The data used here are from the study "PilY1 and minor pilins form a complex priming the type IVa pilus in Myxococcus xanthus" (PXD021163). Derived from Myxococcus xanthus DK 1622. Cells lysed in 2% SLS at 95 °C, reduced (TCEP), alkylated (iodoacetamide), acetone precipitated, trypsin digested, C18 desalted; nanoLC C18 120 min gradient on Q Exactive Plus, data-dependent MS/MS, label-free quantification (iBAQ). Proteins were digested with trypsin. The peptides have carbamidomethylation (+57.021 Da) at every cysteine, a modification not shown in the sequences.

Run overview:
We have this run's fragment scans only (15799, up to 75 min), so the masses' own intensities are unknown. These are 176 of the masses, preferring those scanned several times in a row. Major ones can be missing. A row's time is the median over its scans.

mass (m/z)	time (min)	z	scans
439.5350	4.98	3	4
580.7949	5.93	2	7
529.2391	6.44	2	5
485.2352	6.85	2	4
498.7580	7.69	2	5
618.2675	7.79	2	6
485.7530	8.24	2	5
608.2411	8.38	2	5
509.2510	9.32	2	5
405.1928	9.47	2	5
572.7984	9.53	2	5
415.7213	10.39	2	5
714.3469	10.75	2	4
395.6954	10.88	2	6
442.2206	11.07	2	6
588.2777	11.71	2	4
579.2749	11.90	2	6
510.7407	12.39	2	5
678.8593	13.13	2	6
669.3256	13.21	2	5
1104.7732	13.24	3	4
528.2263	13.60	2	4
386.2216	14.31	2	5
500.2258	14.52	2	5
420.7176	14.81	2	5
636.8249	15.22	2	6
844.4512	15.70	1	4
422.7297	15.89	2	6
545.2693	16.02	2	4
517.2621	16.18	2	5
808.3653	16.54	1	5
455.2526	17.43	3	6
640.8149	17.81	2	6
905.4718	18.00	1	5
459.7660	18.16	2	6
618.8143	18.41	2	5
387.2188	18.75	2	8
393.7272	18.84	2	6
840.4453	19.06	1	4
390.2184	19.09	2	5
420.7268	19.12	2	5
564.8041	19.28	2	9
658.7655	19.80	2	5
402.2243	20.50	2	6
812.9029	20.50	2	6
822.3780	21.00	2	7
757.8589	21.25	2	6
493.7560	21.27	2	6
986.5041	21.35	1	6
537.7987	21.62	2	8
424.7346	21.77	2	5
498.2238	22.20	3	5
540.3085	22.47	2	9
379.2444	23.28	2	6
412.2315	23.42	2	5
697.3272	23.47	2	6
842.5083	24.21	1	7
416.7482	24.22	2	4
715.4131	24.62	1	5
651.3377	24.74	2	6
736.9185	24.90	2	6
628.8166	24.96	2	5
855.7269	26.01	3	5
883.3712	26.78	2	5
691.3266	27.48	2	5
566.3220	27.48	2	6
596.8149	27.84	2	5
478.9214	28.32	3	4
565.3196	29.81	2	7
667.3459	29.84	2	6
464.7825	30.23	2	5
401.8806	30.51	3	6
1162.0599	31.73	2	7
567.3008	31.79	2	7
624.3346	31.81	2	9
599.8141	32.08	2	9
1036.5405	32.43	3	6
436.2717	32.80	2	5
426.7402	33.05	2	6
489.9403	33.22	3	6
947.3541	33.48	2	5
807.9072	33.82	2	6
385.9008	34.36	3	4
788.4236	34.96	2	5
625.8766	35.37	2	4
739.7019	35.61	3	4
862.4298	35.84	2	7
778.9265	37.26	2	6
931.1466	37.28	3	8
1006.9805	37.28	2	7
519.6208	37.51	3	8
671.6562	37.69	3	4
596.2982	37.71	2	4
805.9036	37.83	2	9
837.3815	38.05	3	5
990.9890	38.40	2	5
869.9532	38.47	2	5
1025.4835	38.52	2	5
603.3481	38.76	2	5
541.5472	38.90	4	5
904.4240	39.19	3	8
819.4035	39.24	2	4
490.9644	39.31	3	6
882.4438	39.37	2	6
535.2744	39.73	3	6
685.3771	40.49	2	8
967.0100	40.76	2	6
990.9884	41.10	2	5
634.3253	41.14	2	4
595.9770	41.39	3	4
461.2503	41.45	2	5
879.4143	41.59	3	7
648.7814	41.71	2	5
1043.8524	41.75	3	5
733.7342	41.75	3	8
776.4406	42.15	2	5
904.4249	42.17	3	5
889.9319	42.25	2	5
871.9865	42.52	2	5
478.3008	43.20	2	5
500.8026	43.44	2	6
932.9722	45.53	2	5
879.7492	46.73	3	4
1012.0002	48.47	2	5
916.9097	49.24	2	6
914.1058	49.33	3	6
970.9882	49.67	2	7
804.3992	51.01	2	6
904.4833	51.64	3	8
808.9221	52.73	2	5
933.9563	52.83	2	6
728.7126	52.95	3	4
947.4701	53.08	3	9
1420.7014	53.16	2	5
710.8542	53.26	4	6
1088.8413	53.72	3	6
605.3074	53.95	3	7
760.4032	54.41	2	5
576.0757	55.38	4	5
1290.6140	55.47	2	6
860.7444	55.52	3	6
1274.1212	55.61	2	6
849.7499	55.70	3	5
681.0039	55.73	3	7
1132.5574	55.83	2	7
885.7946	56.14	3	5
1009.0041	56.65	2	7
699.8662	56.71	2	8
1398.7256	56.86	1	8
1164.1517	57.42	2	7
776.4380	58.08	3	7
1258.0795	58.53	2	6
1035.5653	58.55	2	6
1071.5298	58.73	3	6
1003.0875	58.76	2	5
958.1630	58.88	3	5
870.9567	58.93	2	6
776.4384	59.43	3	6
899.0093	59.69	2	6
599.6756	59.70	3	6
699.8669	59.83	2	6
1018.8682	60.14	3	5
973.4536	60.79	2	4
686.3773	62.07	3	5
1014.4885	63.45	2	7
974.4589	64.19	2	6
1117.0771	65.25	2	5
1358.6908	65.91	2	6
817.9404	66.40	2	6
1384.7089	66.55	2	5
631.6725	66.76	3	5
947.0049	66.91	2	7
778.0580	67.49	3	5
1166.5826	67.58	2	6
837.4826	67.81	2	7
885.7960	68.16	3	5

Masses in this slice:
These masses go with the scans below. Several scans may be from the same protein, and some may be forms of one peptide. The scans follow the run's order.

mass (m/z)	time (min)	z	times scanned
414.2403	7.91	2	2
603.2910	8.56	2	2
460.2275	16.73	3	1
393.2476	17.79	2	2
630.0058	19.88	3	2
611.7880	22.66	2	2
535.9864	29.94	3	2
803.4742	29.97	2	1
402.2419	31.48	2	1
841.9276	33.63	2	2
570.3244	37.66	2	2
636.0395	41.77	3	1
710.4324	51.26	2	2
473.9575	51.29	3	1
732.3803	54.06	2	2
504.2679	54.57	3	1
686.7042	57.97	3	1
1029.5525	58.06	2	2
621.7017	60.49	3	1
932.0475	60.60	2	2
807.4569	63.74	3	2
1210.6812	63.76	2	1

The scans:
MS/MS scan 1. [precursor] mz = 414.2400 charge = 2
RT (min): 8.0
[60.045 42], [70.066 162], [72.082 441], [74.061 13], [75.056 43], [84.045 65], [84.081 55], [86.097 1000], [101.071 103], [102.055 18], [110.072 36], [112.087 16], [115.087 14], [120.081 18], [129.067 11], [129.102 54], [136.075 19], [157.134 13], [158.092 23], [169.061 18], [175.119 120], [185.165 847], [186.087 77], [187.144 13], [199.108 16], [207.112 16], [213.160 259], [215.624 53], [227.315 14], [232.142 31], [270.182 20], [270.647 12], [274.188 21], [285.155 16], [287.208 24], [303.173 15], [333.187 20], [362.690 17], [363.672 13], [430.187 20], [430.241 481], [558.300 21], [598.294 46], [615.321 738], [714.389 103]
Proposed sequence: LVGQPTGR (confident)
Assigned peaks: 70.066 = imm. P | 72.082 = imm. V | 74.061 = imm. T | 84.045 = imm. Q-NH3 | 86.097 = imm. L/I | 101.071 = imm. Q | 112.087 = imm. R-NH3 | 158.092 = y1-NH3 | 175.119 = y1 | 185.165 = a2 | 186.087 = GQ internal | 199.108 = PT internal | 207.112 = y4-NH3^2 | 213.160 = b2 | 215.624 = y4^2 | 232.142 = y2 | 270.182 = b3 | 270.647 = y5-H2O^2 | 285.155 = VGQ internal | 333.187 = y3 | 430.241 = y4 | 558.300 = y5 | 598.294 = y6-NH3 | 615.321 = y6 | 714.389 = y7

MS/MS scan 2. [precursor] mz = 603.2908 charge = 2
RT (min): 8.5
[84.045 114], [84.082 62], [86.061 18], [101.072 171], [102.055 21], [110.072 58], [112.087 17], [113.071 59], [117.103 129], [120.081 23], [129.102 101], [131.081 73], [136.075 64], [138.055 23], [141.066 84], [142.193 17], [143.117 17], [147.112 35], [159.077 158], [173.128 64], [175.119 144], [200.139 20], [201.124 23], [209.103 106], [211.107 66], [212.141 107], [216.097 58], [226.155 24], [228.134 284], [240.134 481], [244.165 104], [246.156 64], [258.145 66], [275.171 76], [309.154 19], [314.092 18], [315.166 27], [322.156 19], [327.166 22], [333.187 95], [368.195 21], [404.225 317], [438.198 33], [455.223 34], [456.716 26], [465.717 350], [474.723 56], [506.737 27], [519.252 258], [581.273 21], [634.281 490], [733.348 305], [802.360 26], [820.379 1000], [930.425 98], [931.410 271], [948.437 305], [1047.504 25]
Proposed sequence: GTVQSVDDASAR (confident)
Assigned peaks: 84.045 = imm. Q-NH3 | 101.072 = imm. Q | 112.087 = imm. R-NH3 | 131.081 = a2 | 141.066 = b2-H2O | 159.077 = b2 | 173.128 = TV-CO internal | 175.119 = y1 | 200.139 = VQ-CO internal | 201.124 = TV internal | 216.097 = QS internal | 228.134 = VQ internal | 240.134 = b3-H2O | 246.156 = y2 | 258.145 = b3 | 315.166 = VQS internal | 333.187 = y3 | 368.195 = b4-H2O | 404.225 = y4 | 455.223 = b5-H2O | 465.717 = y9-H2O^2 | 474.723 = y9^2 | 519.252 = y5 | 634.281 = y6 | 733.348 = y7 | 802.360 = b8 | 820.379 = y8 | 930.425 = y9-H2O | 931.410 = y9-NH3 | 948.437 = y9 | 1047.504 = y10

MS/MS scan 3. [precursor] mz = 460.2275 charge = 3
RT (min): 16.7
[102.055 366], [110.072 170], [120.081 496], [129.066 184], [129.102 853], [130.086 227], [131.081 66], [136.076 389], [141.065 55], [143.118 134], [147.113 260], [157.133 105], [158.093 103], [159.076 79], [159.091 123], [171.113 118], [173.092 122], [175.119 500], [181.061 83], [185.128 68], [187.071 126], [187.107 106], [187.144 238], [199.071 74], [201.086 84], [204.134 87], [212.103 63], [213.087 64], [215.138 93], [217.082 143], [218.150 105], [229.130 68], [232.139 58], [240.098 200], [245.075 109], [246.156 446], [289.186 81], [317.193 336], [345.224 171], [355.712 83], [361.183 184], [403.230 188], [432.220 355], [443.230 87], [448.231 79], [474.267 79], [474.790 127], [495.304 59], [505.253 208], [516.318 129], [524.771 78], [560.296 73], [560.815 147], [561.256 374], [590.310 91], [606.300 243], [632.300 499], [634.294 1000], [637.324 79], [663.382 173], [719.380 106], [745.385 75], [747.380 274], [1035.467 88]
Proposed sequence: RAGYGELAEDAAR (confident)
Assigned peaks: 102.055 = imm. E | 136.076 = imm. Y | 158.093 = y1-NH3 | 175.119 = y1 | 229.130 = y2-NH3 | 246.156 = y2 | 317.193 = y3 | 432.220 = y4 | 448.231 = b4 | 505.253 = b5 | 606.300 = a6 | 632.300 = y6 | 634.294 = b6 | 719.380 = a7 | 745.385 = y7 | 747.380 = b7

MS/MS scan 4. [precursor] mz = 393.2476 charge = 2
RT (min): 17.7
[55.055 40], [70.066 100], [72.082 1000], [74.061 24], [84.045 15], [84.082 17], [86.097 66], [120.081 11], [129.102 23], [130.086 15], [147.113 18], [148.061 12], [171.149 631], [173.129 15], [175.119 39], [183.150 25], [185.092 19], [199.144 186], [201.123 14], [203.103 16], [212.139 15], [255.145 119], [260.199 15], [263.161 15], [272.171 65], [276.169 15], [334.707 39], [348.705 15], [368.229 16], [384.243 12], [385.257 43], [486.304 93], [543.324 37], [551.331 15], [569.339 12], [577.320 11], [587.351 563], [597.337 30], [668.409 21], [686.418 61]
Proposed sequence: VVTTLPR (confident)
Assigned peaks: 70.066 = imm. P | 72.082 = imm. V | 74.061 = imm. T | 86.097 = imm. L/I | 171.149 = a2 | 173.129 = VT-CO internal | 175.119 = y1 | 185.092 = TT-H2O internal | 199.144 = b2 | 201.123 = VT internal | 203.103 = TT internal | 255.145 = y2-NH3 | 272.171 = y2 | 334.707 = y6-H2O^2 | 368.229 = y3-NH3 | 384.243 = p-H2O^2 | 385.257 = y3 | 486.304 = y4 | 569.339 = y5-H2O | 587.351 = y5 | 668.409 = y6-H2O | 686.418 = y6

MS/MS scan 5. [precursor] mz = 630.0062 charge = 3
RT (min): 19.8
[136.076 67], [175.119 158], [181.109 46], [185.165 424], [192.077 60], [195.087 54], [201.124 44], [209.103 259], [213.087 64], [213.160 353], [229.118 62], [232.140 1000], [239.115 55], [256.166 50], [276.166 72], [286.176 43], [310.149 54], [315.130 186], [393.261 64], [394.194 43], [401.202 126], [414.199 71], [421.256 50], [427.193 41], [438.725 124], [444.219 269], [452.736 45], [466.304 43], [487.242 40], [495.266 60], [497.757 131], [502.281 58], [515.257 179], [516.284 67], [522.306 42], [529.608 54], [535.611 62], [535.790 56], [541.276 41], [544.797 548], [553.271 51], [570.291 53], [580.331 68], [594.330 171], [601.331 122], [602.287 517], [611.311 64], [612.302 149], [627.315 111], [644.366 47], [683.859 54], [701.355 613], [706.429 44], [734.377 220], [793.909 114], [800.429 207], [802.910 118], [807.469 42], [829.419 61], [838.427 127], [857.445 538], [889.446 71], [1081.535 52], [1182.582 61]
Proposed sequence: VLAHTLATSHGVVSAPDGR (confident)
Assigned peaks: 175.119 = y1 | 181.109 = AH-CO internal | 185.165 = a2 | 195.087 = HG internal | 209.103 = AH internal | 213.087 = PD internal | 213.160 = b2 | 232.140 = y2 | 239.115 = HT internal | 256.166 = GVV internal | 286.176 = TLA internal | 310.149 = AHT internal | 393.261 = a4 | 421.256 = b4 | 427.193 = y4-NH3 | 444.219 = y4 | 497.757 = y10^2 | 515.257 = y5 | 516.284 = b10^2 | 522.306 = b5 | 535.611 = y16^3 | 535.790 = b11-H2O^2 | 541.276 = y11^2 | 544.797 = b11^2 | 594.330 = b12^2 | 602.287 = y6 | 627.315 = y13^2 | 683.859 = y14^2 | 701.355 = y7 | 706.429 = b7 | 734.377 = y15^2 | 793.909 = y16-H2O^2 | 800.429 = y8 | 802.910 = y16^2 | 807.469 = b8 | 829.419 = y17-H2O^2 | 838.427 = y17^2 | 857.445 = y9 | 1081.535 = y11 | 1182.582 = y12

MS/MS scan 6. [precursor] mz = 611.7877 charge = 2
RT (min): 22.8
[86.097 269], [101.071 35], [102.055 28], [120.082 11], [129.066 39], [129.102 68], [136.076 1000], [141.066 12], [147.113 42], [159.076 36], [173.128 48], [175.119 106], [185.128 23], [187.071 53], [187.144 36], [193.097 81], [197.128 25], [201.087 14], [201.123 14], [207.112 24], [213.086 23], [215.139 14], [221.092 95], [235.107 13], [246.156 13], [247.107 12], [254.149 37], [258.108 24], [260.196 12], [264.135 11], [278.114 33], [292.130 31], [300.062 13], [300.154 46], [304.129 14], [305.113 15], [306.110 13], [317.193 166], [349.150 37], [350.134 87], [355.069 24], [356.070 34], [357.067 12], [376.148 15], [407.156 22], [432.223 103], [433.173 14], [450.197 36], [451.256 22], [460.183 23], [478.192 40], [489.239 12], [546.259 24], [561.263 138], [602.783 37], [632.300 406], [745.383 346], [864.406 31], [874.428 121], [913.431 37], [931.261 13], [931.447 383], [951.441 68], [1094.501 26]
Relative to scan 3, this peptide measures about 156.10 Da lighter. Shared peaks include that scan's y1, y2, y3, y4, y6 and y7. Shifted by that mass: scan 3's b4 to 292.130 (b3 here), b5 to 349.150 (b4 here), b6 to 478.192 (b5 here).
Proposed sequence: AGYGELAEDAAR (confident)
Assigned peaks: 86.097 = imm. L/I | 101.071 = a2 | 102.055 = imm. E | 129.066 = b2 | 136.076 = imm. Y | 159.076 = GE-CO internal | 175.119 = y1 | 185.128 = LA internal | 187.071 = GE internal | 193.097 = GY-CO internal | 201.087 = AE internal | 221.092 = GY internal | 246.156 = y2 | 258.108 = DAA internal | 264.135 = a3 | 278.114 = GYG internal | 292.130 = b3 | 300.154 = GEL internal | 317.193 = y3 | 349.150 = b4 | 350.134 = YGE internal | 407.156 = GYGE internal | 432.223 = y4 | 450.197 = a5 | 460.183 = b5-H2O | 478.192 = b5 | 561.263 = y5 | 602.783 = p-H2O^2 | 632.300 = y6 | 745.383 = y7 | 874.428 = y8 | 913.431 = y9-H2O | 931.447 = y9 | 1094.501 = y10

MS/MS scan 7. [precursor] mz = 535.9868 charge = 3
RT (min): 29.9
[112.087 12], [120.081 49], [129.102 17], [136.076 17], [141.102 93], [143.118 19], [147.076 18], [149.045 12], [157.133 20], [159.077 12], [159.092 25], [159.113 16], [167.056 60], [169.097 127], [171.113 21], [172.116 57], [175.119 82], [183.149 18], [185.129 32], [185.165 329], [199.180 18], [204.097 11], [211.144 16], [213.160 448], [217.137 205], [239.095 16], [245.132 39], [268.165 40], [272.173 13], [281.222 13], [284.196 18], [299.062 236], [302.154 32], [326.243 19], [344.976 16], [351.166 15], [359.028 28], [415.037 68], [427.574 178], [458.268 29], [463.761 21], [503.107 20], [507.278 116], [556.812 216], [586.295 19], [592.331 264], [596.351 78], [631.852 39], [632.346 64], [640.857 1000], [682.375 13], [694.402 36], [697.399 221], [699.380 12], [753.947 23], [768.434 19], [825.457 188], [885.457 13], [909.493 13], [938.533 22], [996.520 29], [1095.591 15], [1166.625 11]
Proposed sequence: VLLPAVSSQPRPVSR (confident)
Assigned peaks: 112.087 = imm. R-NH3 | 141.102 = PA-CO internal | 143.118 = AV-CO internal | 169.097 = PA internal | 171.113 = AV internal | 175.119 = y1 | 183.149 = LP-CO internal | 185.165 = a2 | 211.144 = LP internal | 213.160 = b2 | 268.165 = PAV internal | 326.243 = b3 | 427.574 = y12^3 | 458.268 = y4 | 463.761 = y8^2 | 507.278 = y9^2 | 556.812 = y10^2 | 592.331 = y11^2 | 631.852 = y12-H2O^2 | 632.346 = y12-NH3^2 | 640.857 = y12^2 | 694.402 = y6-NH3 | 697.399 = y13^2 | 753.947 = y14^2 | 909.493 = y8-NH3 | 996.520 = y9-NH3 | 1095.591 = y10-NH3 | 1166.625 = y11-NH3

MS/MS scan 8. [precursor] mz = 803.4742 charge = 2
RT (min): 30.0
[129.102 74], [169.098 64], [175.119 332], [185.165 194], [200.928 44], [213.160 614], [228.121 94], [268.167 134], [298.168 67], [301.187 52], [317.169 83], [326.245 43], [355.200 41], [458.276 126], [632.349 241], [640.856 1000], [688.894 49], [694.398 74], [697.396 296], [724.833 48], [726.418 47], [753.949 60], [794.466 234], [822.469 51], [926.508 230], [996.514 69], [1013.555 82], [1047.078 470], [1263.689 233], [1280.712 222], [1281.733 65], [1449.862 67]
The same neutral mass as scan 7, in a different charge state and at about the same time. The peaks in common include that scan's b2, b3, y1, y4, y12^2, y13^2 and y14^2.
Proposed sequence: VLLPAVSSQPRPVSR (confident)
Assigned peaks: 169.098 = PA internal | 175.119 = y1 | 185.165 = a2 | 213.160 = b2 | 268.167 = PAV internal | 326.245 = b3 | 355.200 = PAVS internal | 458.276 = y4 | 632.349 = y12-NH3^2 | 640.856 = y12^2 | 688.894 = y13-NH3^2 | 694.398 = y6-NH3 | 697.396 = y13^2 | 753.949 = y14^2 | 794.466 = p-H2O^2 | 822.469 = y7-NH3 | 926.508 = y8 | 996.514 = y9-NH3 | 1013.555 = y9 | 1263.689 = y12-NH3 | 1280.712 = y12

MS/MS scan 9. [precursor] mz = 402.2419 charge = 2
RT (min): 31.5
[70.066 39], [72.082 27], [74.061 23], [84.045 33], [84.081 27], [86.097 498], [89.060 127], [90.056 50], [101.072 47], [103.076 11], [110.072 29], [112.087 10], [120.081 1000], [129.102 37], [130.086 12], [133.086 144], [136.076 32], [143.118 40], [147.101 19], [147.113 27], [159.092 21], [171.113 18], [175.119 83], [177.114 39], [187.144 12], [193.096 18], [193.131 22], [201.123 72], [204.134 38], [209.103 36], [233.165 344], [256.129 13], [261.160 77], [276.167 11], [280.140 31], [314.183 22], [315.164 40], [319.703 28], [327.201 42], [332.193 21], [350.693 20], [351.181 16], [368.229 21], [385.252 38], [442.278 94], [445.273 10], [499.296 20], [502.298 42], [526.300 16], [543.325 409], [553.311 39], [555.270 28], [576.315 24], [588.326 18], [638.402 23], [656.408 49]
Proposed sequence: FLTGPLR (confident)
Assigned peaks: 70.066 = imm. P | 74.061 = imm. T | 86.097 = imm. L/I | 112.087 = imm. R-NH3 | 120.081 = imm. F | 175.119 = y1 | 233.165 = a2 | 256.129 = TGP internal | 261.160 = b2 | 319.703 = y6-H2O^2 | 368.229 = y3-NH3 | 385.252 = y3 | 442.278 = y4 | 526.300 = y5-NH3 | 543.325 = y5 | 638.402 = y6-H2O | 656.408 = y6
Looks chimeric with: AHAAFGFGLQGK, charge 3, m/z 401.88; its peaks: 147.113 = y1 | 204.134 = y2 | 209.103 = b2 | 280.140 = b3 | 332.193 = y3 | 445.273 = y4 | 502.298 = y5 | 555.270 = b6

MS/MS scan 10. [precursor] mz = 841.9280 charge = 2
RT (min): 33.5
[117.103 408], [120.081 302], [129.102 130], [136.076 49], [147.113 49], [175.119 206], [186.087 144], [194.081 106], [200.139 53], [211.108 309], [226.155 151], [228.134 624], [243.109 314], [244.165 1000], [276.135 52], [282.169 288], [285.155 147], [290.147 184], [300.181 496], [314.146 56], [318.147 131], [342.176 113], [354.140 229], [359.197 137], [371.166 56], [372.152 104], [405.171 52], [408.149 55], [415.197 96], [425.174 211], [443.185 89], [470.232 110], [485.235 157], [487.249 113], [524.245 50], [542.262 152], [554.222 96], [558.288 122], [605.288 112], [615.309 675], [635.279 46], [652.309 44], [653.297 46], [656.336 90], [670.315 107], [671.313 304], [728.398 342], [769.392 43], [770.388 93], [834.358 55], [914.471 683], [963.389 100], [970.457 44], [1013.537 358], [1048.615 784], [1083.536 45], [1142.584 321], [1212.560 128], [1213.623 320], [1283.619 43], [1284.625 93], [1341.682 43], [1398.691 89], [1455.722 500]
Proposed sequence: VQGGQAEVWLGAQDPK (confident)
Assigned peaks: 129.102 = y1-H2O | 147.113 = y1 | 186.087 = QG internal | 200.139 = a2 | 211.108 = b2-NH3 | 226.155 = y2-H2O | 228.134 = b2 | 243.109 = QGG internal | 244.165 = y2 | 285.155 = b3 | 314.146 = GGQA internal | 342.176 = b4 | 359.197 = y3 | 371.166 = QGGQ internal | 372.152 = GAQD internal | 415.197 = EVW internal | 470.232 = b5 | 487.249 = y4 | 524.245 = b6-NH3 | 558.288 = y5 | 615.309 = y6 | 652.309 = b7-H2O | 653.297 = b7-NH3 | 670.315 = b7 | 728.398 = y7 | 769.392 = b8 | 914.471 = y8 | 1013.537 = y9 | 1142.584 = y10 | 1213.623 = y11 | 1341.682 = y12 | 1398.691 = y13 | 1455.722 = y14

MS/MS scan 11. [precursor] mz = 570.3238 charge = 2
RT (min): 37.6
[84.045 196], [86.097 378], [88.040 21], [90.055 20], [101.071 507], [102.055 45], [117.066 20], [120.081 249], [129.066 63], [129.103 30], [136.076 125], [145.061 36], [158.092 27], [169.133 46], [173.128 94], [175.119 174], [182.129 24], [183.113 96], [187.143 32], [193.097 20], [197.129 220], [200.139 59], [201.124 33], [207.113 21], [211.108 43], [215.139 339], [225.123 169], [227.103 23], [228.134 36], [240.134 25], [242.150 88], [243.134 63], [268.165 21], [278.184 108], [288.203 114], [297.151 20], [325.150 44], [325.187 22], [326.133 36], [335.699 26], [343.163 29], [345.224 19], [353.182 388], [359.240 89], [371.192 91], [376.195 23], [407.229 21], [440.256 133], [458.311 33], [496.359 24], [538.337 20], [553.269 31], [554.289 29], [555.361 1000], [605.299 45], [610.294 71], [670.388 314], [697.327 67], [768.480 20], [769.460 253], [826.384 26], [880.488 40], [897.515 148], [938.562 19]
Proposed sequence: ELQVDPVALR (confident)
Assigned peaks: 84.045 = imm. E-H2O | 86.097 = imm. L/I | 88.040 = imm. D | 101.071 = imm. Q | 102.055 = a1 | 158.092 = y1-NH3 | 169.133 = PV-CO internal | 175.119 = y1 | 197.129 = PV internal | 200.139 = QV-CO internal | 215.139 = a2 | 225.123 = b2-H2O | 228.134 = QV internal | 242.150 = LQ internal | 243.134 = b2 | 268.165 = PVA internal | 278.184 = y5^2 | 288.203 = y2 | 335.699 = y6^2 | 343.163 = QVD internal | 353.182 = b3-H2O | 359.240 = y3 | 371.192 = b3 | 440.256 = y8-H2O^2 | 458.311 = y4 | 538.337 = y5-NH3 | 555.361 = y5 | 670.388 = y6 | 769.460 = y7 | 880.488 = y8-NH3 | 897.515 = y8

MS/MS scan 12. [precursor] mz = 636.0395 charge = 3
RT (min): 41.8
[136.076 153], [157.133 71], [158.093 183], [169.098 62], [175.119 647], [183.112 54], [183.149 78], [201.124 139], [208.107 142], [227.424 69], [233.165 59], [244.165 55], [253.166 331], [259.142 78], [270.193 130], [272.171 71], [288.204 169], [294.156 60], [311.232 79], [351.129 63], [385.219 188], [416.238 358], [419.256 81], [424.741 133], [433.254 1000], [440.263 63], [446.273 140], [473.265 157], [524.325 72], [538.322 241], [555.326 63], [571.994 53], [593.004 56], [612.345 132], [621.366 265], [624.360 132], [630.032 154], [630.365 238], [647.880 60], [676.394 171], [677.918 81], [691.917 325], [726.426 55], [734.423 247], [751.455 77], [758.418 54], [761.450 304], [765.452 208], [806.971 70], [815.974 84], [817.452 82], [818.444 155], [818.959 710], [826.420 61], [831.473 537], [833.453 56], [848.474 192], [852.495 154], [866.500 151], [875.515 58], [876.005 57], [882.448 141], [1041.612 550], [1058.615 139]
Proposed sequence: LRDGIGPRPLPPLFTTR (confident)
Assigned peaks: 158.093 = y1-NH3 | 175.119 = y1 | 253.166 = b2-NH3 | 259.142 = y2-NH3 | 270.193 = b2 | 385.219 = b3 | 416.238 = y7^2 | 424.741 = b8-NH3^2 | 433.254 = b8^2 | 473.265 = b9-NH3^2 | 538.322 = b10^2 | 555.326 = b5 | 612.345 = b6 | 630.032 = p-H2O^3 | 630.365 = p-NH3^3 | 647.880 = y11^2 | 676.394 = y12^2 | 691.917 = b13^2 | 734.423 = y6 | 761.450 = y14^2 | 765.452 = b14^2 | 806.971 = b15-H2O^2 | 815.974 = b15^2 | 818.959 = y15^2 | 831.473 = y7 | 848.474 = b8-NH3 | 866.500 = b16^2 | 1041.612 = y9 | 1058.615 = b10-NH3

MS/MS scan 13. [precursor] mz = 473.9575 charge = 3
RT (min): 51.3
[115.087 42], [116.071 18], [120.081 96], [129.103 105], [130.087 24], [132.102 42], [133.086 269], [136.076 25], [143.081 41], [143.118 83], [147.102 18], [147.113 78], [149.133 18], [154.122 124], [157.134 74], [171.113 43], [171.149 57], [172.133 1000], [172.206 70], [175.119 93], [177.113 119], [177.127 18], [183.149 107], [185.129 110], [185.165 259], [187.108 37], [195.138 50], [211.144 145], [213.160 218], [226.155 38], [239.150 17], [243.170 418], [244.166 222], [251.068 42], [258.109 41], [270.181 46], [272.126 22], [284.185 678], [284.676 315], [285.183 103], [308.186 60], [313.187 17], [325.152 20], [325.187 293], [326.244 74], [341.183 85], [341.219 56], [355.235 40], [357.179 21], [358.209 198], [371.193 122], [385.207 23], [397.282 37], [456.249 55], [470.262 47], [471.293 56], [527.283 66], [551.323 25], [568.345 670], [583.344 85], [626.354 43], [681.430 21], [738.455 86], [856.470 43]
Proposed sequence: IVIAADVGLPINPK (confident)
Assigned peaks: 129.103 = y1-H2O | 130.087 = y1-NH3 | 147.113 = y1 | 185.165 = a2 | 213.160 = b2 | 226.155 = y2-H2O | 244.166 = y2 | 258.109 = AAD internal | 270.181 = VGL internal | 272.126 = DVG internal | 284.676 = y5^2 | 325.187 = PIN internal | 326.244 = b3 | 341.183 = y3-NH3 | 341.219 = y6^2 | 355.235 = VIAA internal | 357.179 = AADV internal | 358.209 = y3 | 371.193 = IAAD internal | 385.207 = DVGL internal | 397.282 = b4 | 471.293 = y4 | 551.323 = y5-NH3 | 568.345 = y5 | 583.344 = b6 | 681.430 = y6 | 738.455 = y7

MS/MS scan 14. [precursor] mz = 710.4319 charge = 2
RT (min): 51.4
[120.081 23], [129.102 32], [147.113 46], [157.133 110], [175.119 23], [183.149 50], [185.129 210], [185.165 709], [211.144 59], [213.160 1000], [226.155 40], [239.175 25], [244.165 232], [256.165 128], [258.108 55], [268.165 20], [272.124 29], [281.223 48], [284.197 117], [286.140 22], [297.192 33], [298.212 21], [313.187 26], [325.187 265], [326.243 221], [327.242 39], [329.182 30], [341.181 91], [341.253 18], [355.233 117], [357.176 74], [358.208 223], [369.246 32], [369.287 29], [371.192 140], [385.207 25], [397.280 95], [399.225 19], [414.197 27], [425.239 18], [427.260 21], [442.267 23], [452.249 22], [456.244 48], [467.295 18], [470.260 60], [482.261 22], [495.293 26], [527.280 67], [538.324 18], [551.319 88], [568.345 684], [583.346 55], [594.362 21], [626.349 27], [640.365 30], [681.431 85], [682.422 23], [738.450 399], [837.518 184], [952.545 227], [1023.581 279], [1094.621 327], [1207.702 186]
The same neutral mass as scan 13, at another charge and at about the same time. Recurring here: that scan's b4, b6, y1, y2, y3, y5, y6 and y7.
Proposed sequence: IVIAADVGLPINPK (confident)
Assigned peaks: 129.102 = y1-H2O | 147.113 = y1 | 157.133 = IA-CO internal | 183.149 = LP-CO internal | 185.129 = IA internal | 185.165 = a2 | 211.144 = LP internal | 213.160 = b2 | 226.155 = y2-H2O | 244.165 = y2 | 256.165 = IAA internal | 258.108 = AAD internal | 268.165 = GLP internal | 272.124 = DVG internal | 284.197 = VIA internal | 286.140 = ADV internal | 325.187 = PIN internal | 326.243 = b3 | 341.181 = y3-NH3 | 355.233 = VIAA internal | 357.176 = AADV internal | 358.208 = y3 | 369.287 = a4 | 371.192 = IAAD internal | 385.207 = DVGL internal | 397.280 = b4 | 551.319 = y5-NH3 | 568.345 = y5 | 583.346 = b6 | 681.431 = y6 | 738.450 = y7 | 837.518 = y8 | 952.545 = y9 | 1023.581 = y10 | 1094.621 = y11 | 1207.702 = y12

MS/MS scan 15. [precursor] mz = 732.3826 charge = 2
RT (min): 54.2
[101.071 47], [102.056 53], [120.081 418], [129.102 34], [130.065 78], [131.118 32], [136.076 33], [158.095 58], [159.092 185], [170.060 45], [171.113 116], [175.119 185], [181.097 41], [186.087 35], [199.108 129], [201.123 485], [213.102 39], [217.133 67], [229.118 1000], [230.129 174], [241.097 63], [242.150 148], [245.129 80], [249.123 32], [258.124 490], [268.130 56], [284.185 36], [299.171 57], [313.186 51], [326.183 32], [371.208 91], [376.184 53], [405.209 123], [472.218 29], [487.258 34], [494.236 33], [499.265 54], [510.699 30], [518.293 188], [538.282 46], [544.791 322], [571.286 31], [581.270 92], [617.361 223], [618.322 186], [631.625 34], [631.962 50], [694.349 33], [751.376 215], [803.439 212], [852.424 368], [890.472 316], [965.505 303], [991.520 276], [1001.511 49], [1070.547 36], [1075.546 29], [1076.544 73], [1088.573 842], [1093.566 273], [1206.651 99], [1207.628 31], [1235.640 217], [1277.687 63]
Proposed sequence: WAIQLTGLSSTMR (fairly confident)
Assigned peaks: 101.071 = imm. Q | 158.095 = y1-NH3 | 159.092 = imm. W | 175.119 = y1 | 230.129 = a2 | 258.124 = b2 | 313.186 = AIQ internal | 371.208 = b3 | 494.236 = y4 | 499.265 = b4 | 538.282 = y10-H2O^2 | 581.270 = y5 | 694.349 = y6 | 751.376 = y7 | 852.424 = y8 | 965.505 = y9 | 1075.546 = y10-H2O | 1076.544 = y10-NH3 | 1093.566 = y10 | 1206.651 = y11 | 1277.687 = y12
Looks chimeric with: VEFPTSWVITER, charge 2, m/z 732.38; its peaks: 229.118 = b2 | 376.184 = b3 | 405.209 = y3 | 518.293 = y4 | 617.361 = y5 | 803.439 = y6 | 890.472 = y7 | 991.520 = y8 | 1088.573 = y9 | 1235.640 = y10

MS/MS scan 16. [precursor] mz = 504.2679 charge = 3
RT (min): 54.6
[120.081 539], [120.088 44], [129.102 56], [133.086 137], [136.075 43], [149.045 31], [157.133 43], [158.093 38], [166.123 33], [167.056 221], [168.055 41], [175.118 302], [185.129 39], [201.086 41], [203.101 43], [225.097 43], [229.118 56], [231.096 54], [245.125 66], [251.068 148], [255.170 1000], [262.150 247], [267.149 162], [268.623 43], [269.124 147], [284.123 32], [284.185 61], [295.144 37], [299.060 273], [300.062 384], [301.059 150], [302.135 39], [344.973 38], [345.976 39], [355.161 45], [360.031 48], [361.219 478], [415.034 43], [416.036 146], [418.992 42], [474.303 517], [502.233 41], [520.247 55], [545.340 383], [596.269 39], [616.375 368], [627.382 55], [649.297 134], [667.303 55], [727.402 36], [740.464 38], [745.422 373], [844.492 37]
Proposed sequence: FFTEAAVEAALVSR (confident)
Assigned peaks: 120.081 = imm. F | 157.133 = AL-CO internal | 158.093 = y1-NH3 | 175.118 = y1 | 185.129 = AL internal | 201.086 = EA internal | 203.101 = TE-CO internal | 229.118 = VE internal | 231.096 = TE internal | 245.125 = y2-NH3 | 262.150 = y2 | 267.149 = a2 | 284.123 = TEA-H2O internal | 295.144 = b2 | 302.135 = TEA internal | 361.219 = y3 | 474.303 = y4 | 545.340 = y5 | 596.269 = b5 | 616.375 = y6 | 649.297 = b6-H2O | 667.303 = b6 | 727.402 = y7-H2O | 745.422 = y7 | 844.492 = y8

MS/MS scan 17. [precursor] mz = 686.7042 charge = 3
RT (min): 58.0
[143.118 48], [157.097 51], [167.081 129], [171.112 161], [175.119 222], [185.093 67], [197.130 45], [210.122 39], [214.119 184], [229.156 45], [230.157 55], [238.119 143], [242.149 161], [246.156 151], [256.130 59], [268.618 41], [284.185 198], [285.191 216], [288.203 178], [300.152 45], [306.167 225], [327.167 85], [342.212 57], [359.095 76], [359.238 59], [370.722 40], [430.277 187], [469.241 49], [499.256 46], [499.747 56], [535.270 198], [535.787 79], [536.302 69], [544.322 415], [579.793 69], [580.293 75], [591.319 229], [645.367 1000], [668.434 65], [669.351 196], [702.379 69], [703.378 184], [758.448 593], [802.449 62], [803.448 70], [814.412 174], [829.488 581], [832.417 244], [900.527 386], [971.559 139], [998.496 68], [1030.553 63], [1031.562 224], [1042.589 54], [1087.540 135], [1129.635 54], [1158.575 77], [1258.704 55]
Proposed sequence: VGGVGELGYPSAAAALTNAIAR (confident)
Assigned peaks: 143.118 = LG-CO internal | 157.097 = b2 | 167.081 = PS-H2O internal | 171.112 = LG internal | 175.119 = y1 | 185.093 = PS internal | 214.119 = b3 | 238.119 = PSA-H2O internal | 246.156 = y2 | 256.130 = PSA internal | 327.167 = PSAA internal | 342.212 = y3-NH3 | 359.238 = y3 | 370.722 = y7-H2O^2 | 430.277 = y4 | 469.241 = PSAAAA internal | 499.256 = b6 | 544.322 = y5 | 645.367 = y6 | 669.351 = b8 | 758.448 = y7 | 814.412 = b9-H2O | 829.488 = y8 | 832.417 = b9 | 900.527 = y9 | 971.559 = y10 | 998.496 = b11-H2O | 1042.589 = y11 | 1087.540 = b12 | 1129.635 = y12 | 1158.575 = b13

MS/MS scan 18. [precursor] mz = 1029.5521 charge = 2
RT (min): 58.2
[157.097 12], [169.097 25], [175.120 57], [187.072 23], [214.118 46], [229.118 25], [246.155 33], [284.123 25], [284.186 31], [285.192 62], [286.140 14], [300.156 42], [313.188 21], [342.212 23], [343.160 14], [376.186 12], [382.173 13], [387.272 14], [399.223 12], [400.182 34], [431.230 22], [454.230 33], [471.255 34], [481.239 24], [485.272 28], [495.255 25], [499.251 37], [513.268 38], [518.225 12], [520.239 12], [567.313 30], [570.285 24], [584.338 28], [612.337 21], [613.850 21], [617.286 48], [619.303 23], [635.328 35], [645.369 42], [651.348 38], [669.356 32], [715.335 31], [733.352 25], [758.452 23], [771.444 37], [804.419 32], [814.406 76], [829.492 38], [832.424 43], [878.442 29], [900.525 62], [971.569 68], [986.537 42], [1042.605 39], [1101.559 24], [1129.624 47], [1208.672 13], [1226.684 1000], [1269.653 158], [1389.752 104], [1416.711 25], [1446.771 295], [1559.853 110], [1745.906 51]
Same neutral mass as scan 17, in a different charge state and at about the same time. The peaks in common include scan 17's y2, y6, y7, y8, y9, y10, y11 and y12.
Proposed sequence: VGGVGELGYPSAAAALTNAIAR (confident)
Assigned peaks: 157.097 = b2 | 175.120 = y1 | 187.072 = GE internal | 214.118 = b3 | 246.155 = y2 | 285.192 = a4 | 286.140 = VGE internal | 300.156 = GEL internal | 313.188 = b4 | 342.212 = y3-NH3 | 343.160 = GVGE internal | 399.223 = VGEL internal | 431.230 = LGYP internal | 471.255 = a6 | 481.239 = b6-H2O | 499.251 = b6 | 584.338 = a7 | 612.337 = b7 | 613.850 = y13^2 | 645.369 = y6 | 651.348 = b8-H2O | 669.356 = b8 | 758.452 = y7 | 814.406 = b9-H2O | 829.492 = y8 | 832.424 = b9 | 900.525 = y9 | 971.569 = y10 | 1042.605 = y11 | 1129.624 = y12 | 1208.672 = y13-H2O | 1226.684 = y13 | 1389.752 = y14 | 1446.771 = y15 | 1559.853 = y16 | 1745.906 = y18
Looks chimeric with: IDFATATDLDADGVYTFPADSQAQNALVR, charge 3, m/z 1029.16; its peaks: 229.118 = b2 | 376.186 = b3 | 387.272 = y3 | 771.444 = y7 | 986.537 = y9 | 1101.559 = y10 | 1269.653 = y12

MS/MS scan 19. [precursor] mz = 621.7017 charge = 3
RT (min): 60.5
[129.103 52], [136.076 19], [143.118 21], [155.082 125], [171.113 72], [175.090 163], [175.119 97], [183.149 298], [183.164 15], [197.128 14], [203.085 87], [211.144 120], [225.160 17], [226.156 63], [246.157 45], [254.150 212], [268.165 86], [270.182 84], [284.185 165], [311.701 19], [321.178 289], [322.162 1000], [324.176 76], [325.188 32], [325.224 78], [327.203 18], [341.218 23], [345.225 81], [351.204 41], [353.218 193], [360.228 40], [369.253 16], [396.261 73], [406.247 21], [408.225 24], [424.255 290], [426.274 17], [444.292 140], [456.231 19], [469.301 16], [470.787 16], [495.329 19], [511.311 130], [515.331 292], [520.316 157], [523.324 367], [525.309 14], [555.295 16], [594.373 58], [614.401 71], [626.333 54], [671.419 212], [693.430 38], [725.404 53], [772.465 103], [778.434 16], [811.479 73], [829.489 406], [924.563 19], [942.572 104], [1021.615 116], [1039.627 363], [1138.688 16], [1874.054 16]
Proposed sequence: AMPGVVAVVPLGTGVAVVAR (confident)
Assigned peaks: 143.118 = VA-CO internal | 155.082 = PG internal | 171.113 = VA internal | 175.090 = a2 | 175.119 = y1 | 183.149 = PL-CO internal | 197.128 = VP internal | 203.085 = b2 | 211.144 = PL internal | 246.157 = y2 | 254.150 = PGV internal | 268.165 = PLG internal | 270.182 = VVA internal | 327.203 = GVVA internal | 341.218 = AVVA internal | 345.225 = y3 | 353.218 = PGVV internal | 369.253 = VVAV internal | 406.247 = y9-H2O^2 | 424.255 = PGVVA internal | 444.292 = y4 | 456.231 = b5 | 511.311 = y11-H2O^2 | 515.331 = y5 | 520.316 = y11^2 | 523.324 = PGVVAV internal | 555.295 = b6 | 614.401 = y6 | 626.333 = b7 | 671.419 = y7 | 725.404 = b8 | 772.465 = y8 | 811.479 = y9-H2O | 829.489 = y9 | 924.563 = y10-H2O | 942.572 = y10 | 1021.615 = y11-H2O | 1039.627 = y11 | 1138.688 = y12

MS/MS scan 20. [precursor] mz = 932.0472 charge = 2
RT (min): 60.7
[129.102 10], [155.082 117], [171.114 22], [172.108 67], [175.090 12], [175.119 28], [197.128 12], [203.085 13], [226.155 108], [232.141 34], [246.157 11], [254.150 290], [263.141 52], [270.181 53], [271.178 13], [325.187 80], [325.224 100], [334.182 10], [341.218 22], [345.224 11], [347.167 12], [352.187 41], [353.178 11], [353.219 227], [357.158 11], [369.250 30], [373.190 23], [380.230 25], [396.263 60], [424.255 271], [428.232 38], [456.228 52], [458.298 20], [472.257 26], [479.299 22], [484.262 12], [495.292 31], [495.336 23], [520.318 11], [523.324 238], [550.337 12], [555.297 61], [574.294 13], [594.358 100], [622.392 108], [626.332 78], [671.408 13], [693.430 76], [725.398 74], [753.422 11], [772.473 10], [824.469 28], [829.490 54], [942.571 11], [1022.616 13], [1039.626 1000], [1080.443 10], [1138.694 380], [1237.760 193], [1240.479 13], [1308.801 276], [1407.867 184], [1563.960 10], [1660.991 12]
The same neutral mass as scan 19, at another charge and at about the same time. Shared peaks include that scan's y2, y3, y8, y9, y10, y11, y11^2 and y12.
Proposed sequence: AMPGVVAVVPLGTGVAVVAR (confident)
Assigned peaks: 155.082 = PG internal | 171.114 = VA internal | 175.090 = a2 | 175.119 = y1 | 197.128 = VP internal | 203.085 = b2 | 246.157 = y2 | 254.150 = PGV internal | 270.181 = VVA internal | 341.218 = AVVA internal | 345.224 = y3 | 353.219 = PGVV internal | 357.158 = b4 | 369.250 = VVAV internal | 424.255 = PGVVA internal | 428.232 = a5 | 456.228 = b5 | 520.318 = y11^2 | 523.324 = PGVVAV internal | 555.297 = b6 | 626.332 = b7 | 725.398 = b8 | 772.473 = y8 | 824.469 = b9 | 829.490 = y9 | 942.571 = y10 | 1039.626 = y11 | 1138.694 = y12 | 1237.760 = y13 | 1308.801 = y14 | 1407.867 = y15 | 1563.960 = y17 | 1660.991 = y18

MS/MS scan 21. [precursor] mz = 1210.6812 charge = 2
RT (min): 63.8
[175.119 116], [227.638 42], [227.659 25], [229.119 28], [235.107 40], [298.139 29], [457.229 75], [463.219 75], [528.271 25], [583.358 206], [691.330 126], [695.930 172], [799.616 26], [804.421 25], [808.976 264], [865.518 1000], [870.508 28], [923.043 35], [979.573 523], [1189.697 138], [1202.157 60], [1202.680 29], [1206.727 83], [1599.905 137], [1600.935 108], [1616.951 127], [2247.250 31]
Proposed sequence: YALDLDIPEALPTVVARPPTLR (fairly confident)
Assigned peaks: 175.119 = y1 | 229.119 = LD internal | 235.107 = b2 | 298.139 = PEA internal | 457.229 = LDLD internal | 463.219 = b4 | 583.358 = y5 | 691.330 = b6 | 695.930 = y13^2 | 804.421 = b7 | 808.976 = y15^2 | 865.518 = y16^2 | 923.043 = y17^2 | 979.573 = y18^2 | 1189.697 = y11-NH3 | 1202.157 = p-NH3^2 | 1206.727 = y11 | 1599.905 = y15-NH3 | 1616.951 = y15

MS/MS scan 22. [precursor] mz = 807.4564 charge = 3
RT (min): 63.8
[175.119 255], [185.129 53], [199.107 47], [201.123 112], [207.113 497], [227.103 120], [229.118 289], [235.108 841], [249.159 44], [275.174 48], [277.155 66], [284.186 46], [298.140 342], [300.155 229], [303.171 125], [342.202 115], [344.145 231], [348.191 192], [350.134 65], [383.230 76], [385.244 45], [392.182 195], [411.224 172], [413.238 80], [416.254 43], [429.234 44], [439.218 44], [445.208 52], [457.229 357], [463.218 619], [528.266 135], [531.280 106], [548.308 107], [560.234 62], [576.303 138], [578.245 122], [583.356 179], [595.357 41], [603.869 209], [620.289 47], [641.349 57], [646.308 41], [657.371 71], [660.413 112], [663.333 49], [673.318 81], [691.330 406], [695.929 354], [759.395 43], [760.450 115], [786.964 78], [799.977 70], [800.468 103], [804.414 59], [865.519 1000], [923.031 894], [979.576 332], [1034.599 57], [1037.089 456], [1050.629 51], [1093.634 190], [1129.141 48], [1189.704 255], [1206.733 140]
Same neutral mass as scan 21, at another charge and at about the same time. Recurring here: scan 21's b7, y1, y5, y11, y13^2, y16^2, y17^2 and y18^2.
Proposed sequence: YALDLDIPEALPTVVARPPTLR (confident)
Assigned peaks: 175.119 = y1 | 185.129 = AL internal | 199.107 = PT internal | 201.123 = TV internal | 207.113 = a2 | 227.103 = PE internal | 229.118 = LD internal | 235.108 = b2 | 298.140 = PEA internal | 300.155 = ALD internal | 342.202 = LDL internal | 344.145 = DLD internal | 348.191 = b3 | 383.230 = ALPT internal | 411.224 = IPEA internal | 413.238 = ALDL internal | 445.208 = b4-H2O | 457.229 = LDLD internal | 463.218 = b4 | 548.308 = a5 | 576.303 = b5 | 583.356 = y5 | 595.357 = y11-NH3^2 | 603.869 = y11^2 | 660.413 = y12^2 | 663.333 = a6 | 673.318 = b6-H2O | 691.330 = b6 | 695.929 = y13^2 | 760.450 = y14^2 | 799.977 = y15-H2O^2 | 800.468 = y15-NH3^2 | 804.414 = b7 | 865.519 = y16^2 | 923.031 = y17^2 | 979.576 = y18^2 | 1037.089 = y19^2 | 1093.634 = y20^2 | 1129.141 = y21^2 | 1189.704 = y11-NH3 | 1206.733 = y11

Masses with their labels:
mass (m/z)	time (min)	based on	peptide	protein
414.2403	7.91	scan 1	LVGQPTGR	iorB
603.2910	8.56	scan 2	GTVQSVDDASAR	iorB
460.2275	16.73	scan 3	RAGYGELAEDAAR	iorB
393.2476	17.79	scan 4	VVTTLPR	iorB
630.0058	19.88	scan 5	VLAHTLATSHGVVSAPDGR	iorB
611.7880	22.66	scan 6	AGYGELAEDAAR	iorB
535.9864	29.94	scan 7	VLLPAVSSQPRPVSR	iorB
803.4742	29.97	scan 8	VLLPAVSSQPRPVSR	iorB
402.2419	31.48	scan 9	FLTGPLR	iorB
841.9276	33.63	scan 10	VQGGQAEVWLGAQDPK	iorB
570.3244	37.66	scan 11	ELQVDPVALR	iorB
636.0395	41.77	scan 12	LRDGIGPRPLPPLFTTR	iorB
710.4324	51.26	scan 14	IVIAADVGLPINPK	iorB
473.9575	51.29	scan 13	IVIAADVGLPINPK	iorB
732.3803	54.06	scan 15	WAIQLTGLSSTMR	iorB
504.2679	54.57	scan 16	FFTEAAVEAALVSR	iorB
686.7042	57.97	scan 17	VGGVGELGYPSAAAALTNAIAR	iorB
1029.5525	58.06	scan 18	VGGVGELGYPSAAAALTNAIAR	iorB
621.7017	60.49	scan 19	AMPGVVAVVPLGTGVAVVAR	iorB
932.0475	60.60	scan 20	AMPGVVAVVPLGTGVAVVAR	iorB
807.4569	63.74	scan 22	YALDLDIPEALPTVVARPPTLR	iorB
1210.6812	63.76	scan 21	YALDLDIPEALPTVVARPPTLR	iorB

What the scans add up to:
- Scans 1, 2, 3, 4, 5, 6, 7, 8, 9, 10, 11, 12, 13, 14, 15, 16, 17, 18, 19, 20, 21 and 22: 17 peptides of Isoquinoline 1-oxidoreductase, beta subunit (iorB, Q1DBH1). These scans cover residues 68-74, 111-130, 150-196, 199-206, 219-272, 305-321, 346-361, 395-408, 537-546, 608-621 and 681-702 of its 718 residues.